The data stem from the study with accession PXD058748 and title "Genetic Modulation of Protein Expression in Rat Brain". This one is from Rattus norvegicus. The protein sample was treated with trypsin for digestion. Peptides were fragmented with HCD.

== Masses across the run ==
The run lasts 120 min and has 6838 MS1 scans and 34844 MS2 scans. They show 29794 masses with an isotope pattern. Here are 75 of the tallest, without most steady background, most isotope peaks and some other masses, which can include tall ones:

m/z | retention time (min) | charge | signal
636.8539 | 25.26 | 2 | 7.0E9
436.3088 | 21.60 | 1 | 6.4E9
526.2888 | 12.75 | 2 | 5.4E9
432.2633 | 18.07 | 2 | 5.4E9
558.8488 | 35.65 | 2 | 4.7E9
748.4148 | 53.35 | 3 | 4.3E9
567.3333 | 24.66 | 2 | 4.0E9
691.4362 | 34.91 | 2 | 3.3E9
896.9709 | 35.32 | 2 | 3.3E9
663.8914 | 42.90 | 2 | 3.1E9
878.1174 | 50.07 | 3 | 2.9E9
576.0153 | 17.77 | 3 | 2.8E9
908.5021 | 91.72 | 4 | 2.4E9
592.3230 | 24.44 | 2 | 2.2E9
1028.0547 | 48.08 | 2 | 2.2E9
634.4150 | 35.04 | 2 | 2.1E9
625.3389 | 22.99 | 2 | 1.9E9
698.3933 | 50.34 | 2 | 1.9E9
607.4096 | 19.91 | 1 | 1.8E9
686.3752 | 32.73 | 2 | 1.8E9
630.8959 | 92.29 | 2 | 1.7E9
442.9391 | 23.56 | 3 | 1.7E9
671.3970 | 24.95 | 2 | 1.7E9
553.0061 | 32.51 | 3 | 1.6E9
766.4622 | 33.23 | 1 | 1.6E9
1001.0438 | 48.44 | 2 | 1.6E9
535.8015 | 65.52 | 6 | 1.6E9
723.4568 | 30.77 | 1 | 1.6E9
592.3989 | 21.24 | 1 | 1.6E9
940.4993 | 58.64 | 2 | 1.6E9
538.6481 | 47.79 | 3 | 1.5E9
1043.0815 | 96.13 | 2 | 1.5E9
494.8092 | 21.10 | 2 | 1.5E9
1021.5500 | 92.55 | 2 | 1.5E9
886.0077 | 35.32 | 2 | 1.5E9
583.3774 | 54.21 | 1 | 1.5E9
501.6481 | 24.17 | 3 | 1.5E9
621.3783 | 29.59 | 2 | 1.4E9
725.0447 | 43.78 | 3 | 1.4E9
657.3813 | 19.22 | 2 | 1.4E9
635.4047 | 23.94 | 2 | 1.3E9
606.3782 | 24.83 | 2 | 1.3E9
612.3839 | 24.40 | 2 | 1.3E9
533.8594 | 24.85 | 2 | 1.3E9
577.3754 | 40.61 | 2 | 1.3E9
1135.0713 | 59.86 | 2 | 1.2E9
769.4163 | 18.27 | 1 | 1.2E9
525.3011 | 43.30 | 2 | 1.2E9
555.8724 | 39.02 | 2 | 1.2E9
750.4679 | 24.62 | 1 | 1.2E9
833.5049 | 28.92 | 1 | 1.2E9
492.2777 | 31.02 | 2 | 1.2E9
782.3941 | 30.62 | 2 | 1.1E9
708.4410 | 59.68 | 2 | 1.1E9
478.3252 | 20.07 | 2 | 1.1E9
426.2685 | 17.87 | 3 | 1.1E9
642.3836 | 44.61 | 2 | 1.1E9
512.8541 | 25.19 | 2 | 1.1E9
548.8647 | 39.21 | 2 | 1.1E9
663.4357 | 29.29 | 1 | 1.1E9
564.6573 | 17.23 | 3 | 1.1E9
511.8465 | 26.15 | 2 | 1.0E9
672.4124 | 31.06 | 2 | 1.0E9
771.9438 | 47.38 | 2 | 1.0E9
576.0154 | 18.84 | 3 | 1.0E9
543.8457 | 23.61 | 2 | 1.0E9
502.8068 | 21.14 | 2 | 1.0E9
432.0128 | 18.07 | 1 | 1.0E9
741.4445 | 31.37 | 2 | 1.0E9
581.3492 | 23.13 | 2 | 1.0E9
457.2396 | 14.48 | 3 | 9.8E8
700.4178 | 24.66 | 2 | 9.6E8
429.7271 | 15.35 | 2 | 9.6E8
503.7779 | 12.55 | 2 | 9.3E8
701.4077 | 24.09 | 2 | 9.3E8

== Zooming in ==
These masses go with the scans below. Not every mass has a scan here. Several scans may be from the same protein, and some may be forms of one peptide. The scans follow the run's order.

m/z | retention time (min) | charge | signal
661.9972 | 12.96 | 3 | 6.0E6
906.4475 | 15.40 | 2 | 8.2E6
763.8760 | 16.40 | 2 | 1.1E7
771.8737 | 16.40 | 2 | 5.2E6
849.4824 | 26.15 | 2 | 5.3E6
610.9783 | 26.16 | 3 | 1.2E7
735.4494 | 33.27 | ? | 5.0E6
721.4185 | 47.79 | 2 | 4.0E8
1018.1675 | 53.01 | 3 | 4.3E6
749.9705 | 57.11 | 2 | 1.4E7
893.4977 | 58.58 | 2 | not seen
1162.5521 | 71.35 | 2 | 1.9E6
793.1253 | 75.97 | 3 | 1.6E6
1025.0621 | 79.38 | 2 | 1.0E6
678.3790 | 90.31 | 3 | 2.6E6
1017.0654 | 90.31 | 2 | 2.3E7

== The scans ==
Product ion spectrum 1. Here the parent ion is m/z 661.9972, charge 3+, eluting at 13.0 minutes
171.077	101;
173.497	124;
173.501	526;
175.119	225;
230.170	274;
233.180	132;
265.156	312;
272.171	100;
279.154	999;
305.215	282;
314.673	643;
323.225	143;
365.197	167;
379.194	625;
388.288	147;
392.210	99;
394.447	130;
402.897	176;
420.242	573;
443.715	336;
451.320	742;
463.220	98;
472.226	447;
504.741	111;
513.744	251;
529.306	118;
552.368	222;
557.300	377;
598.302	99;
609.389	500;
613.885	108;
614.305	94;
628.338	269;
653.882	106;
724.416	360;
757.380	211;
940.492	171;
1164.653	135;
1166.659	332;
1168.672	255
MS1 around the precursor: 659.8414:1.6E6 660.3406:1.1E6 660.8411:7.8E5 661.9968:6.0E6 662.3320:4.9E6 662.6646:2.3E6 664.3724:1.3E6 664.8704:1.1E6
Proposed sequence: (+304.21)-DHAEEGTSEDGTK(+304.21)
Probability correct: 99%
Could also be: nothing close
Explained peaks: 279.154 is b2²⁺, 305.215 is tag ion, 314.673 is b3²⁺, 379.194 is b4²⁺, 420.242 is b1, 443.715 is b5²⁺, 451.320 is y1, 463.220 is b6-H2O²⁺, 472.226 is b6²⁺, 513.744 is b7-H2O²⁺, 529.306 is a2, 552.368 is y2, 557.300 is b2, 609.389 is y3, 614.305 is y9²⁺, 628.338 is b3, 724.416 is y4, 757.380 is b4, 940.492 is y6

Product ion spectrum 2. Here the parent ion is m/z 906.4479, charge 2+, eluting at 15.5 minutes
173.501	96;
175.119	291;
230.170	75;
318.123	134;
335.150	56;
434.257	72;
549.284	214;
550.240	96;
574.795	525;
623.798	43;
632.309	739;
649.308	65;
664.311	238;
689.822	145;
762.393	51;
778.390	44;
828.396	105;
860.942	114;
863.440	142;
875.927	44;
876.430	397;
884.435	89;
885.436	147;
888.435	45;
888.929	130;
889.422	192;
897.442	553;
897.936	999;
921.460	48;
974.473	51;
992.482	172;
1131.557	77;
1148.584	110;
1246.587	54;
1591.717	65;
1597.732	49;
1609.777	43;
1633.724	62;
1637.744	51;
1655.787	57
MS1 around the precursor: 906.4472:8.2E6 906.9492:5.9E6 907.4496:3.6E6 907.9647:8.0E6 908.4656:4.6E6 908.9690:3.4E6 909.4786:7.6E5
Proposed sequence: (+304.21)-EDDRETLVSQC(+57.02)R
Probability correct: 99%
Could also be: nothing close
Explained peaks: 175.119 is y1, 318.123 is y2-NH3, 335.150 is y2, 434.257 is b1, 549.284 is b2, 550.240 is y4, 574.795 is y9²⁺, 623.798 is y10-NH3²⁺, 632.309 is y10²⁺, 649.308 is y5, 664.311 is b3, 689.822 is y11²⁺, 762.393 is y6, 863.440 is y7, 897.442 is precursor-H2O²⁺, 897.936 is precursor-NH3²⁺, 974.473 is y8-H2O, 992.482 is y8, 1131.557 is y9-NH3, 1148.584 is y9, 1246.587 is y10-NH3

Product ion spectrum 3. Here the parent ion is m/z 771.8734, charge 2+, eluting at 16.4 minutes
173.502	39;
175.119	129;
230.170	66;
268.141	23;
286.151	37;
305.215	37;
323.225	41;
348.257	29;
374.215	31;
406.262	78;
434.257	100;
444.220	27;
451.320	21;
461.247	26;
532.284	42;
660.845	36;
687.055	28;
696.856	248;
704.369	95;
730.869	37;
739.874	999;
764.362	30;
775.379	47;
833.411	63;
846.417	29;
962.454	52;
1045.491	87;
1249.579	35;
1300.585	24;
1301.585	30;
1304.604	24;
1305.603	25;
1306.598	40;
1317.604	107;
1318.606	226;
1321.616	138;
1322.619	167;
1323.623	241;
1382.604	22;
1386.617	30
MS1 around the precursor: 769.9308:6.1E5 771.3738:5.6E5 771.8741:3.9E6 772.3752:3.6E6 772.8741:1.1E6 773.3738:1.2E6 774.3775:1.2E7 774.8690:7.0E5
Proposed sequence: (+304.21)-EM(+15.99)EEATASAQR
Probability correct: 99%
Could also be: nothing close
Explained peaks: 175.119 is y1, 286.151 is y2-NH3, 305.215 is tag ion, 374.215 is y3, 406.262 is a1, 434.257 is b1, 444.220 is y4-NH3, 461.247 is y4, 532.284 is y5, 704.369 is y7, 739.874 is precursor-CH4SO²⁺, 775.379 is b4-CH4SO, 833.411 is y8, 846.417 is b5-CH4SO, 962.454 is y9, 1045.491 is y10-CH4SO

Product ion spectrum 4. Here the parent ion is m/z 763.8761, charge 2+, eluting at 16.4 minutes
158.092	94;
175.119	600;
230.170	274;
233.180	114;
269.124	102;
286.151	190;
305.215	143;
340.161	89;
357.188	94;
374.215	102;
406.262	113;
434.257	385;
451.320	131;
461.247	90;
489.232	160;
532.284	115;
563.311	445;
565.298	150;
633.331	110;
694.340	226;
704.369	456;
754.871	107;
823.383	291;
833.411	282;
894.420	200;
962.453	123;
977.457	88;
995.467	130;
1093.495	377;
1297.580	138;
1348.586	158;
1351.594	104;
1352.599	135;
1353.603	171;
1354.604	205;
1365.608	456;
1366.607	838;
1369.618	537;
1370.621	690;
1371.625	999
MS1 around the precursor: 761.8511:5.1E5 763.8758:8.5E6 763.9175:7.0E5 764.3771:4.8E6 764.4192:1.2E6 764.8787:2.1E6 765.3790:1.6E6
Relative to scan 3, the neutral mass is about 15.99 Da lighter. Shared peaks include scan 3's b1, y1, y3, y4, y5, y7, y8 and y9.
Proposed sequence: (+304.21)-EMEEATASAQR
Probability correct: 99%
Could also be: nothing close
Explained peaks: 158.092 is y1-NH3, 175.119 is y1, 286.151 is y2-NH3, 305.215 is tag ion, 357.188 is y3-NH3, 374.215 is y3, 406.262 is a1, 434.257 is b1, 461.247 is y4, 532.284 is y5, 565.298 is b2, 633.331 is y6, 694.340 is b3, 704.369 is y7, 754.871 is precursor-H2O²⁺, 823.383 is b4, 833.411 is y8, 894.420 is b5, 962.453 is y9, 977.457 is b6-H2O, 995.467 is b6, 1093.495 is y10

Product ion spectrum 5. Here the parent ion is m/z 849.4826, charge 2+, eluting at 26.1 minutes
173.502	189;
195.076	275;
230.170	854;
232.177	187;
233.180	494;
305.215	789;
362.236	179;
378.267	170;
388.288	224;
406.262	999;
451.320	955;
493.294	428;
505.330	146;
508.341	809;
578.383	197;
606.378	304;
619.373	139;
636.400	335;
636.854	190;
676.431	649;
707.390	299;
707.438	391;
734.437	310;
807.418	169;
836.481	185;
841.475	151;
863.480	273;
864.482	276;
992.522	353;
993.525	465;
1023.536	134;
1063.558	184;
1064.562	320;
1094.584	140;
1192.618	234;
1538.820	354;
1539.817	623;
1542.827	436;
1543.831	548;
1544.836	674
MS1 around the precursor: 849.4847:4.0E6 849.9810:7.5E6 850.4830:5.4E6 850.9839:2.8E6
Proposed sequence: (+304.21)-TVSDVSEPQK(+304.21)
Probability correct: 98%
Could also be: nothing close
Explained peaks: 305.215 is tag ion, 378.267 is a1, 406.262 is b1, 451.320 is y1, 505.330 is b2, 676.431 is y3, 707.390 is b4

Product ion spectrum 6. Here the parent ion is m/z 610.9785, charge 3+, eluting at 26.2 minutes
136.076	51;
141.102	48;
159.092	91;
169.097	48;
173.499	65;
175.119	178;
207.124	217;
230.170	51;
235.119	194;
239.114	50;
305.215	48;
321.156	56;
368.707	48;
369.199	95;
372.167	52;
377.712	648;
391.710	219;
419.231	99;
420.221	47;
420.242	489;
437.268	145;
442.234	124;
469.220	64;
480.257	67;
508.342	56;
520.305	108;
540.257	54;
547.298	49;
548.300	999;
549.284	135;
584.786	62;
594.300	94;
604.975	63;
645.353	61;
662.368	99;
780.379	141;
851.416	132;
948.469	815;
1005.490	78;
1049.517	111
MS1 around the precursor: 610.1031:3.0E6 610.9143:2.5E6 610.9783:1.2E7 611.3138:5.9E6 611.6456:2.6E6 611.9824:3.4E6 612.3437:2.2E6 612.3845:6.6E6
Proposed sequence: (+304.21)-DQPHTPAWNAAYR
Probability correct: 99%
Could also be: nothing close
Explained peaks: 136.076 is Y immonium, 141.102 is int(PA-CO), 159.092 is W immonium, 169.097 is int(PA), 175.119 is y1, 207.124 is int(PH-CO), 235.119 is int(PH), 239.114 is int(HT), 305.215 is tag ion, 321.156 is y2-NH3, 372.167 is int(AWN), 391.710 is b4²⁺, 420.242 is b1, 442.234 is b5²⁺, 469.220 is int(PAWN), 480.257 is y4, 520.305 is a2, 540.257 is int(PAWNA), 548.300 is b2, 584.786 is y10-H2O²⁺, 594.300 is y5, 604.975 is precursor-H2O³⁺, 645.353 is b3, 780.379 is y6, 851.416 is y7, 948.469 is y8, 1049.517 is y9

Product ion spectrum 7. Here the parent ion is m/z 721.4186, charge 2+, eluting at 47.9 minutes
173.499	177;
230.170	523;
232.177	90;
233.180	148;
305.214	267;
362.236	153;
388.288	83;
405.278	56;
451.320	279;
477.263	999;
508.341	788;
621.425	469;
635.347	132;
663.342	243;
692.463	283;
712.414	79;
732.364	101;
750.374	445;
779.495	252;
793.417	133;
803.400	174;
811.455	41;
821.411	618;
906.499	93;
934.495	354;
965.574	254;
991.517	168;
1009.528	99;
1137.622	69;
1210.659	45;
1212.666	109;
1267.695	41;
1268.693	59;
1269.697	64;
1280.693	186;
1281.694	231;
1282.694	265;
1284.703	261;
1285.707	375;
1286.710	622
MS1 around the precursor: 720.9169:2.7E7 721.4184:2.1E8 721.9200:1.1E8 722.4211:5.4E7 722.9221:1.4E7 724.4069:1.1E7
Proposed sequence: (+304.21)-GDWSALGK(+304.21)
Probability correct: 99%
Could also be: nothing close
Explained peaks: 305.214 is tag ion, 362.236 is b1, 451.320 is y1, 477.263 is b2, 508.341 is y2, 621.425 is y3, 635.347 is a3, 663.342 is b3, 692.463 is y4, 712.414 is precursor-H2O²⁺, 732.364 is b4-H2O, 750.374 is b4, 779.495 is y5, 793.417 is a5, 803.400 is b5-H2O, 821.411 is b5, 906.499 is a6, 934.495 is b6, 965.574 is y6, 991.517 is b7

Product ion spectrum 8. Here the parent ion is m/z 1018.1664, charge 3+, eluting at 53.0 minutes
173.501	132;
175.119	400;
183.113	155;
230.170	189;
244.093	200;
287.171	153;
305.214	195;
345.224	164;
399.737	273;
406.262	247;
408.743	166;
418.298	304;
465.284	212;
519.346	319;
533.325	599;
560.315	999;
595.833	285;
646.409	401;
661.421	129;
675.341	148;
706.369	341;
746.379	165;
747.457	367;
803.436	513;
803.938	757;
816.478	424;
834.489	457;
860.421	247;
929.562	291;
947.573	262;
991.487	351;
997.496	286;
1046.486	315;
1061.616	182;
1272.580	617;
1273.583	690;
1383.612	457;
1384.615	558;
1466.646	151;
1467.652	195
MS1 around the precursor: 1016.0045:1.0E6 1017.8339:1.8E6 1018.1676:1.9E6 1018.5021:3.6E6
Proposed sequence: (+304.21)-LDLTSLNEESVM(+15.99)QPEGENADSQAVR
Probability correct: 99%
Could also be: nothing close
Explained peaks: 175.119 is y1, 244.093 is int(NE), 305.214 is tag ion, 345.224 is y3, 418.298 is b1, 533.325 is b2, 560.315 is y5, 646.409 is b3, 675.341 is y6, 746.379 is y7, 747.457 is b4, 816.478 is b5-H2O, 834.489 is b5, 860.421 is y8, 929.562 is b6-H2O, 947.573 is b6, 1046.486 is y10, 1061.616 is b7, 1272.580 is y12, 1273.583 is y12 13C, 1383.612 is y13-NH3, 1384.615 is y13-NH3 13C

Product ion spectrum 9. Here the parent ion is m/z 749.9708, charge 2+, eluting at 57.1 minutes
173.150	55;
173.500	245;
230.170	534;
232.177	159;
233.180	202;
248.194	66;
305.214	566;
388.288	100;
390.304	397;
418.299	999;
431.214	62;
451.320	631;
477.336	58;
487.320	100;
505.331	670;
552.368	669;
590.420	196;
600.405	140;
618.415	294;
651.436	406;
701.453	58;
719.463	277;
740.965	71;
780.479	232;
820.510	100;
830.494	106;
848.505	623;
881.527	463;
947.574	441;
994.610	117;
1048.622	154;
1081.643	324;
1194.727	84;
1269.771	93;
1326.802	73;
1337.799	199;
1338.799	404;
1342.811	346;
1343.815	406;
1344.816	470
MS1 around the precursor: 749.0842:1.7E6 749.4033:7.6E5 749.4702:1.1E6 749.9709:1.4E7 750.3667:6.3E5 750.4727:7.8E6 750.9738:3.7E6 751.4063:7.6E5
Proposed sequence: (+304.21)-LSITEVTK(+304.21)
Probability correct: 99%
Could also be: nothing close
Explained peaks: 305.214 is tag ion, 390.304 is a1, 418.299 is b1, 431.214 is int(SITE), 451.320 is y1, 477.336 is a2, 487.320 is b2-H2O, 505.331 is b2, 552.368 is y2, 590.420 is a3, 600.405 is b3-H2O, 618.415 is b3, 651.436 is y3, 701.453 is b4-H2O, 719.463 is b4, 740.965 is precursor-H2O²⁺, 780.479 is y4, 820.510 is a5, 830.494 is b5-H2O, 848.505 is b5, 881.527 is y5, 947.574 is b6, 994.610 is y6, 1048.622 is b7, 1081.643 is y7

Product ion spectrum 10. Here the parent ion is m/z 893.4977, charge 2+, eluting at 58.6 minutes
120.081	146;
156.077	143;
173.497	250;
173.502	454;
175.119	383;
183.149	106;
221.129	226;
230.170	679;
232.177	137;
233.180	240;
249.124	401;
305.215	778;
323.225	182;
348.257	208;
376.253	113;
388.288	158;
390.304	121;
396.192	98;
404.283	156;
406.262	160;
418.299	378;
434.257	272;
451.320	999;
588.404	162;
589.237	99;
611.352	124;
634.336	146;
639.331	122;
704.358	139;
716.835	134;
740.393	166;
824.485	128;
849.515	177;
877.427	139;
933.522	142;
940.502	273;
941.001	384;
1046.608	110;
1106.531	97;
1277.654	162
Proposed sequence: (+304.21)-EAEVSLLEC(+57.02)K(+304.21)
Probability correct: 99%
Could also be: nothing close
Explained peaks: 305.215 is tag ion, 406.262 is a1, 434.257 is b1, 451.320 is y1, 611.352 is y2, 634.336 is b3, 740.393 is y3, 933.522 is b6, 1046.608 is b7

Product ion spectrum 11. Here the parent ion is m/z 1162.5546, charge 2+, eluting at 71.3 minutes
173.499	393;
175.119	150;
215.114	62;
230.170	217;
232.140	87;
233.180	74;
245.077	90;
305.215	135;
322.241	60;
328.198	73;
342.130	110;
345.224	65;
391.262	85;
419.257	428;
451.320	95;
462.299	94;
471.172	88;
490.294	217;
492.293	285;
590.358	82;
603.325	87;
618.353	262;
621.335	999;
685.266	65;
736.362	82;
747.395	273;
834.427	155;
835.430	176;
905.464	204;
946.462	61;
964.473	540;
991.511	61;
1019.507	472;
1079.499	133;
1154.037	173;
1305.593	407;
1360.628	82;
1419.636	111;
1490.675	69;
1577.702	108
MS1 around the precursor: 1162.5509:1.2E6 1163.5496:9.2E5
Proposed sequence: (+304.21)-NAQESANPEDEVDEFLGR
Probability correct: 99%
Could also be: nothing close
Explained peaks: 175.119 is y1, 215.114 is y2-NH3, 232.140 is y2, 245.077 is int(ED), 305.215 is tag ion, 328.198 is y3-NH3, 342.130 is int(PED), 345.224 is y3, 391.262 is a1, 419.257 is b1, 462.299 is a2, 471.172 is int(PEDE), 490.294 is b2, 492.293 is y4, 590.358 is a3, 603.325 is y5-H2O, 618.353 is b3, 621.335 is y5, 685.266 is int(PEDEVD), 736.362 is y6, 747.395 is b4, 834.427 is b5, 835.430 is y7, 905.464 is b6, 946.462 is y8-H2O, 964.473 is y8, 991.511 is a7, 1019.507 is b7, 1079.499 is y9, 1154.037 is precursor-NH3²⁺, 1305.593 is y11, 1360.628 is b10, 1419.636 is y12, 1490.675 is y13, 1577.702 is y14

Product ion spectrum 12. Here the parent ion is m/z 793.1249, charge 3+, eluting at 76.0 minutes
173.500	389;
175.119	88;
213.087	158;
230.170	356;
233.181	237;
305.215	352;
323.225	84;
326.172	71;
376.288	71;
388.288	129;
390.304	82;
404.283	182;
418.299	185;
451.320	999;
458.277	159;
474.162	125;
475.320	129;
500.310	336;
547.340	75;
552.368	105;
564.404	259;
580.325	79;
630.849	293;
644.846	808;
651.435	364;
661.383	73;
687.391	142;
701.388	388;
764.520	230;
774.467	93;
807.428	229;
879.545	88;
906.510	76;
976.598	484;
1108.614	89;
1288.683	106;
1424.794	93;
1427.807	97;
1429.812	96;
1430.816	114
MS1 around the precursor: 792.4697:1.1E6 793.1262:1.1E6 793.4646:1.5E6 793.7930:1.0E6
Proposed sequence: (+304.21)-K(+304.21)FDC(+57.02)ELPDISLK(+304.21)
Probability correct: 99%
Could also be: nothing close
Explained peaks: 213.087 is int(PD), 305.215 is tag ion, 326.172 is int(LPD), 451.320 is y1, 500.310 is b3²⁺, 564.404 is y2, 580.325 is b4²⁺, 644.846 is b5²⁺, 651.435 is y3, 701.388 is b6²⁺, 764.520 is y4, 807.428 is b8²⁺, 879.545 is y5, 976.598 is y6, 1288.683 is b5

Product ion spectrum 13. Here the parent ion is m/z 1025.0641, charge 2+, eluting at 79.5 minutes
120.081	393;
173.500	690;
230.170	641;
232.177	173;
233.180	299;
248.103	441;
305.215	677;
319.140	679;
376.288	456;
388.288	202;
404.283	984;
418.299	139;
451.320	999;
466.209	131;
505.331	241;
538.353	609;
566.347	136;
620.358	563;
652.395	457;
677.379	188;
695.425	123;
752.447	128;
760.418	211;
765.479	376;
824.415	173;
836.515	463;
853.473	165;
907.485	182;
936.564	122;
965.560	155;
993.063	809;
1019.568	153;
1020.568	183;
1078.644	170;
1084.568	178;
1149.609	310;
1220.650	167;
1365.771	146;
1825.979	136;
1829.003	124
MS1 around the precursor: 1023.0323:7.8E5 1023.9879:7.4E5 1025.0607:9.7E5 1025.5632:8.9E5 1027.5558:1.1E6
Proposed sequence: (+304.21)-VTDGM(+15.99)FLEALNSK(+304.21)
Probability correct: 99%
Could also be: nothing close
Explained peaks: 120.081 is F immonium, 305.215 is tag ion, 376.288 is a1, 404.283 is b1, 451.320 is y1, 505.331 is b2, 538.353 is y2, 620.358 is b3, 652.395 is y3, 677.379 is b4, 760.418 is b5-CH4SO, 765.479 is y4, 824.415 is b5, 836.515 is y5, 907.485 is b6-CH4SO, 965.560 is y6, 993.063 is precursor-CH4SO²⁺, 1020.568 is b7-CH4SO, 1078.644 is y7, 1084.568 is b7, 1149.609 is b8-CH4SO, 1220.650 is b9-CH4SO, 1365.771 is y10-CH4SO

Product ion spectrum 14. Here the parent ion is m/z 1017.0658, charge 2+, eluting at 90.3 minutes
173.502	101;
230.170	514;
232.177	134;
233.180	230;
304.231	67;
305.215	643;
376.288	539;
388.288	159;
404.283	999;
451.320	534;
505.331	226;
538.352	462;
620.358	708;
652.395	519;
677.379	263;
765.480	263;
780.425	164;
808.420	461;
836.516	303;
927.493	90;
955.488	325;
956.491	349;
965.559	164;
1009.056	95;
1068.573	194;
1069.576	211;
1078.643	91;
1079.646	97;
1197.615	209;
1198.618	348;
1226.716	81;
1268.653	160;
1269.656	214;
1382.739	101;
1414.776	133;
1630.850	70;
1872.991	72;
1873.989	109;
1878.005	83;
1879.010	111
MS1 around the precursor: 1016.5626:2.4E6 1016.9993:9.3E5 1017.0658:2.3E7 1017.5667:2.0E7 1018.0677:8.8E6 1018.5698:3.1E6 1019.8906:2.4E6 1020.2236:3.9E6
Compared with scan 13, the neutral mass is about 16.00 Da lighter. The peaks in common include scan 13's b4, y1, y2, y3, y4, y5, y6 and y7. Moved by the same mass: scan 13's b5 to 808.420, b7 to 1068.573.
Proposed sequence: (+304.21)-VTDGMFLEALNSK(+304.21)
Probability correct: 99%
Could also be: nothing close
Explained peaks: 305.215 is tag ion, 376.288 is a1, 404.283 is b1, 451.320 is y1, 505.331 is b2, 538.352 is y2, 620.358 is b3, 652.395 is y3, 677.379 is b4, 765.480 is y4, 780.425 is a5, 808.420 is b5, 836.516 is y5, 927.493 is a6, 955.488 is b6, 956.491 is b6 13C, 965.559 is y6, 1068.573 is b7, 1069.576 is b7 13C, 1078.643 is y7, 1079.646 is y7 13C, 1197.615 is b8, 1268.653 is b9, 1269.656 is b9 13C

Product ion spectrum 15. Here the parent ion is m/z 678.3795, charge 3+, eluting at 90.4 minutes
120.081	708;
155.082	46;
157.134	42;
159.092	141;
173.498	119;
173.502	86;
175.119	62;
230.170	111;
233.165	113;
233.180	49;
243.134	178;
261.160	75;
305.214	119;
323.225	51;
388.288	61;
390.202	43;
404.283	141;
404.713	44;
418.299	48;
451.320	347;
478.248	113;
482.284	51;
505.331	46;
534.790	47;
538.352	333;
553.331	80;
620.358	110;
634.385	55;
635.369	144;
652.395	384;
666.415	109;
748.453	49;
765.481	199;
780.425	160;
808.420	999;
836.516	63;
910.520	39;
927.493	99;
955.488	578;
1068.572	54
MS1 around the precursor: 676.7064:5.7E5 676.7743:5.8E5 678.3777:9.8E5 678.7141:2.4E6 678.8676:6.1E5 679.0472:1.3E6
The same neutral mass as scan 14, at another charge and at about the same time. Recurring here: scan 14's b5, b6, b7, y1, y2, y3, y4 and y5.
Proposed sequence: (+304.21)-VTDGMFLEALNSK(+304.21)
Probability correct: 99%
Could also be: nothing close
Explained peaks: 120.081 is F immonium, 233.165 is int(FL-CO), 243.134 is int(LE), 261.160 is int(FL), 305.214 is tag ion, 390.202 is int(FLE), 404.283 is b1, 451.320 is y1, 505.331 is b2, 538.352 is y2, 620.358 is b3, 634.385 is y3-H2O, 635.369 is y3-NH3, 652.395 is y3, 748.453 is y4-NH3, 765.481 is y4, 780.425 is a5, 808.420 is b5, 836.516 is y5, 927.493 is a6, 955.488 is b6, 1068.572 is b7

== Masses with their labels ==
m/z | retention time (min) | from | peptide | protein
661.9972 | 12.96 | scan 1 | (+304.21)-DHAEEGTSEDGTK(+304.21) | Gpatch8
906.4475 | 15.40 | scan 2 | (+304.21)-EDDRETLVSQC(+57.02)R | Anln
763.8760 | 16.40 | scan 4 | (+304.21)-EMEEATASAQR | Vps18
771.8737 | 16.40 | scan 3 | (+304.21)-EM(+15.99)EEATASAQR | Vps18
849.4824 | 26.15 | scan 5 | (+304.21)-TVSDVSEPQK(+304.21) | Gpatch8
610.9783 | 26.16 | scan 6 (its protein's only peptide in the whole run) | (+304.21)-DQPHTPAWNAAYR | Cdh2 (rests on one peptide)
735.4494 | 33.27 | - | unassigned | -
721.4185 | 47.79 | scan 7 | (+304.21)-GDWSALGK(+304.21) | Gja1
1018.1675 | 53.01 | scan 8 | (+304.21)-LDLTSLNEESVM(+15.99)QPEGENADSQAVR | Rps6kc1
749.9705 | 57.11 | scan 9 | (+304.21)-LSITEVTK(+304.21) | Myo1d
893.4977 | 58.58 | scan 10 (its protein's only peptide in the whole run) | (+304.21)-EAEVSLLEC(+57.02)K(+304.21) | Nhlrc1 (rests on one peptide)
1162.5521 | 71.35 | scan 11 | (+304.21)-NAQESANPEDEVDEFLGR | Adcy5
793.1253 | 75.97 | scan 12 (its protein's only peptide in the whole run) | (+304.21)-K(+304.21)FDC(+57.02)ELPDISLK(+304.21) | Rb1cc1 (rests on one peptide)
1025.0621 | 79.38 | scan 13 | (+304.21)-VTDGM(+15.99)FLEALNSK(+304.21) | Myo1d
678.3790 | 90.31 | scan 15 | (+304.21)-VTDGMFLEALNSK(+304.21) | Myo1d
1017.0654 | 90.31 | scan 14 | (+304.21)-VTDGMFLEALNSK(+304.21) | Myo1d

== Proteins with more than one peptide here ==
- Scans 1 and 5: 2 peptides of G patch domain containing 8 (Gpatch8, A0A8I6G8E6). These scans cover residues 322-334 and 458-467 of its 1514 residues.
- Scans 9, 13, 14 and 15: 2 peptides of Unconventional myosin-Id (Myo1d, Q63357). These scans cover residues 466-478 and 552-559 of its 1006 residues.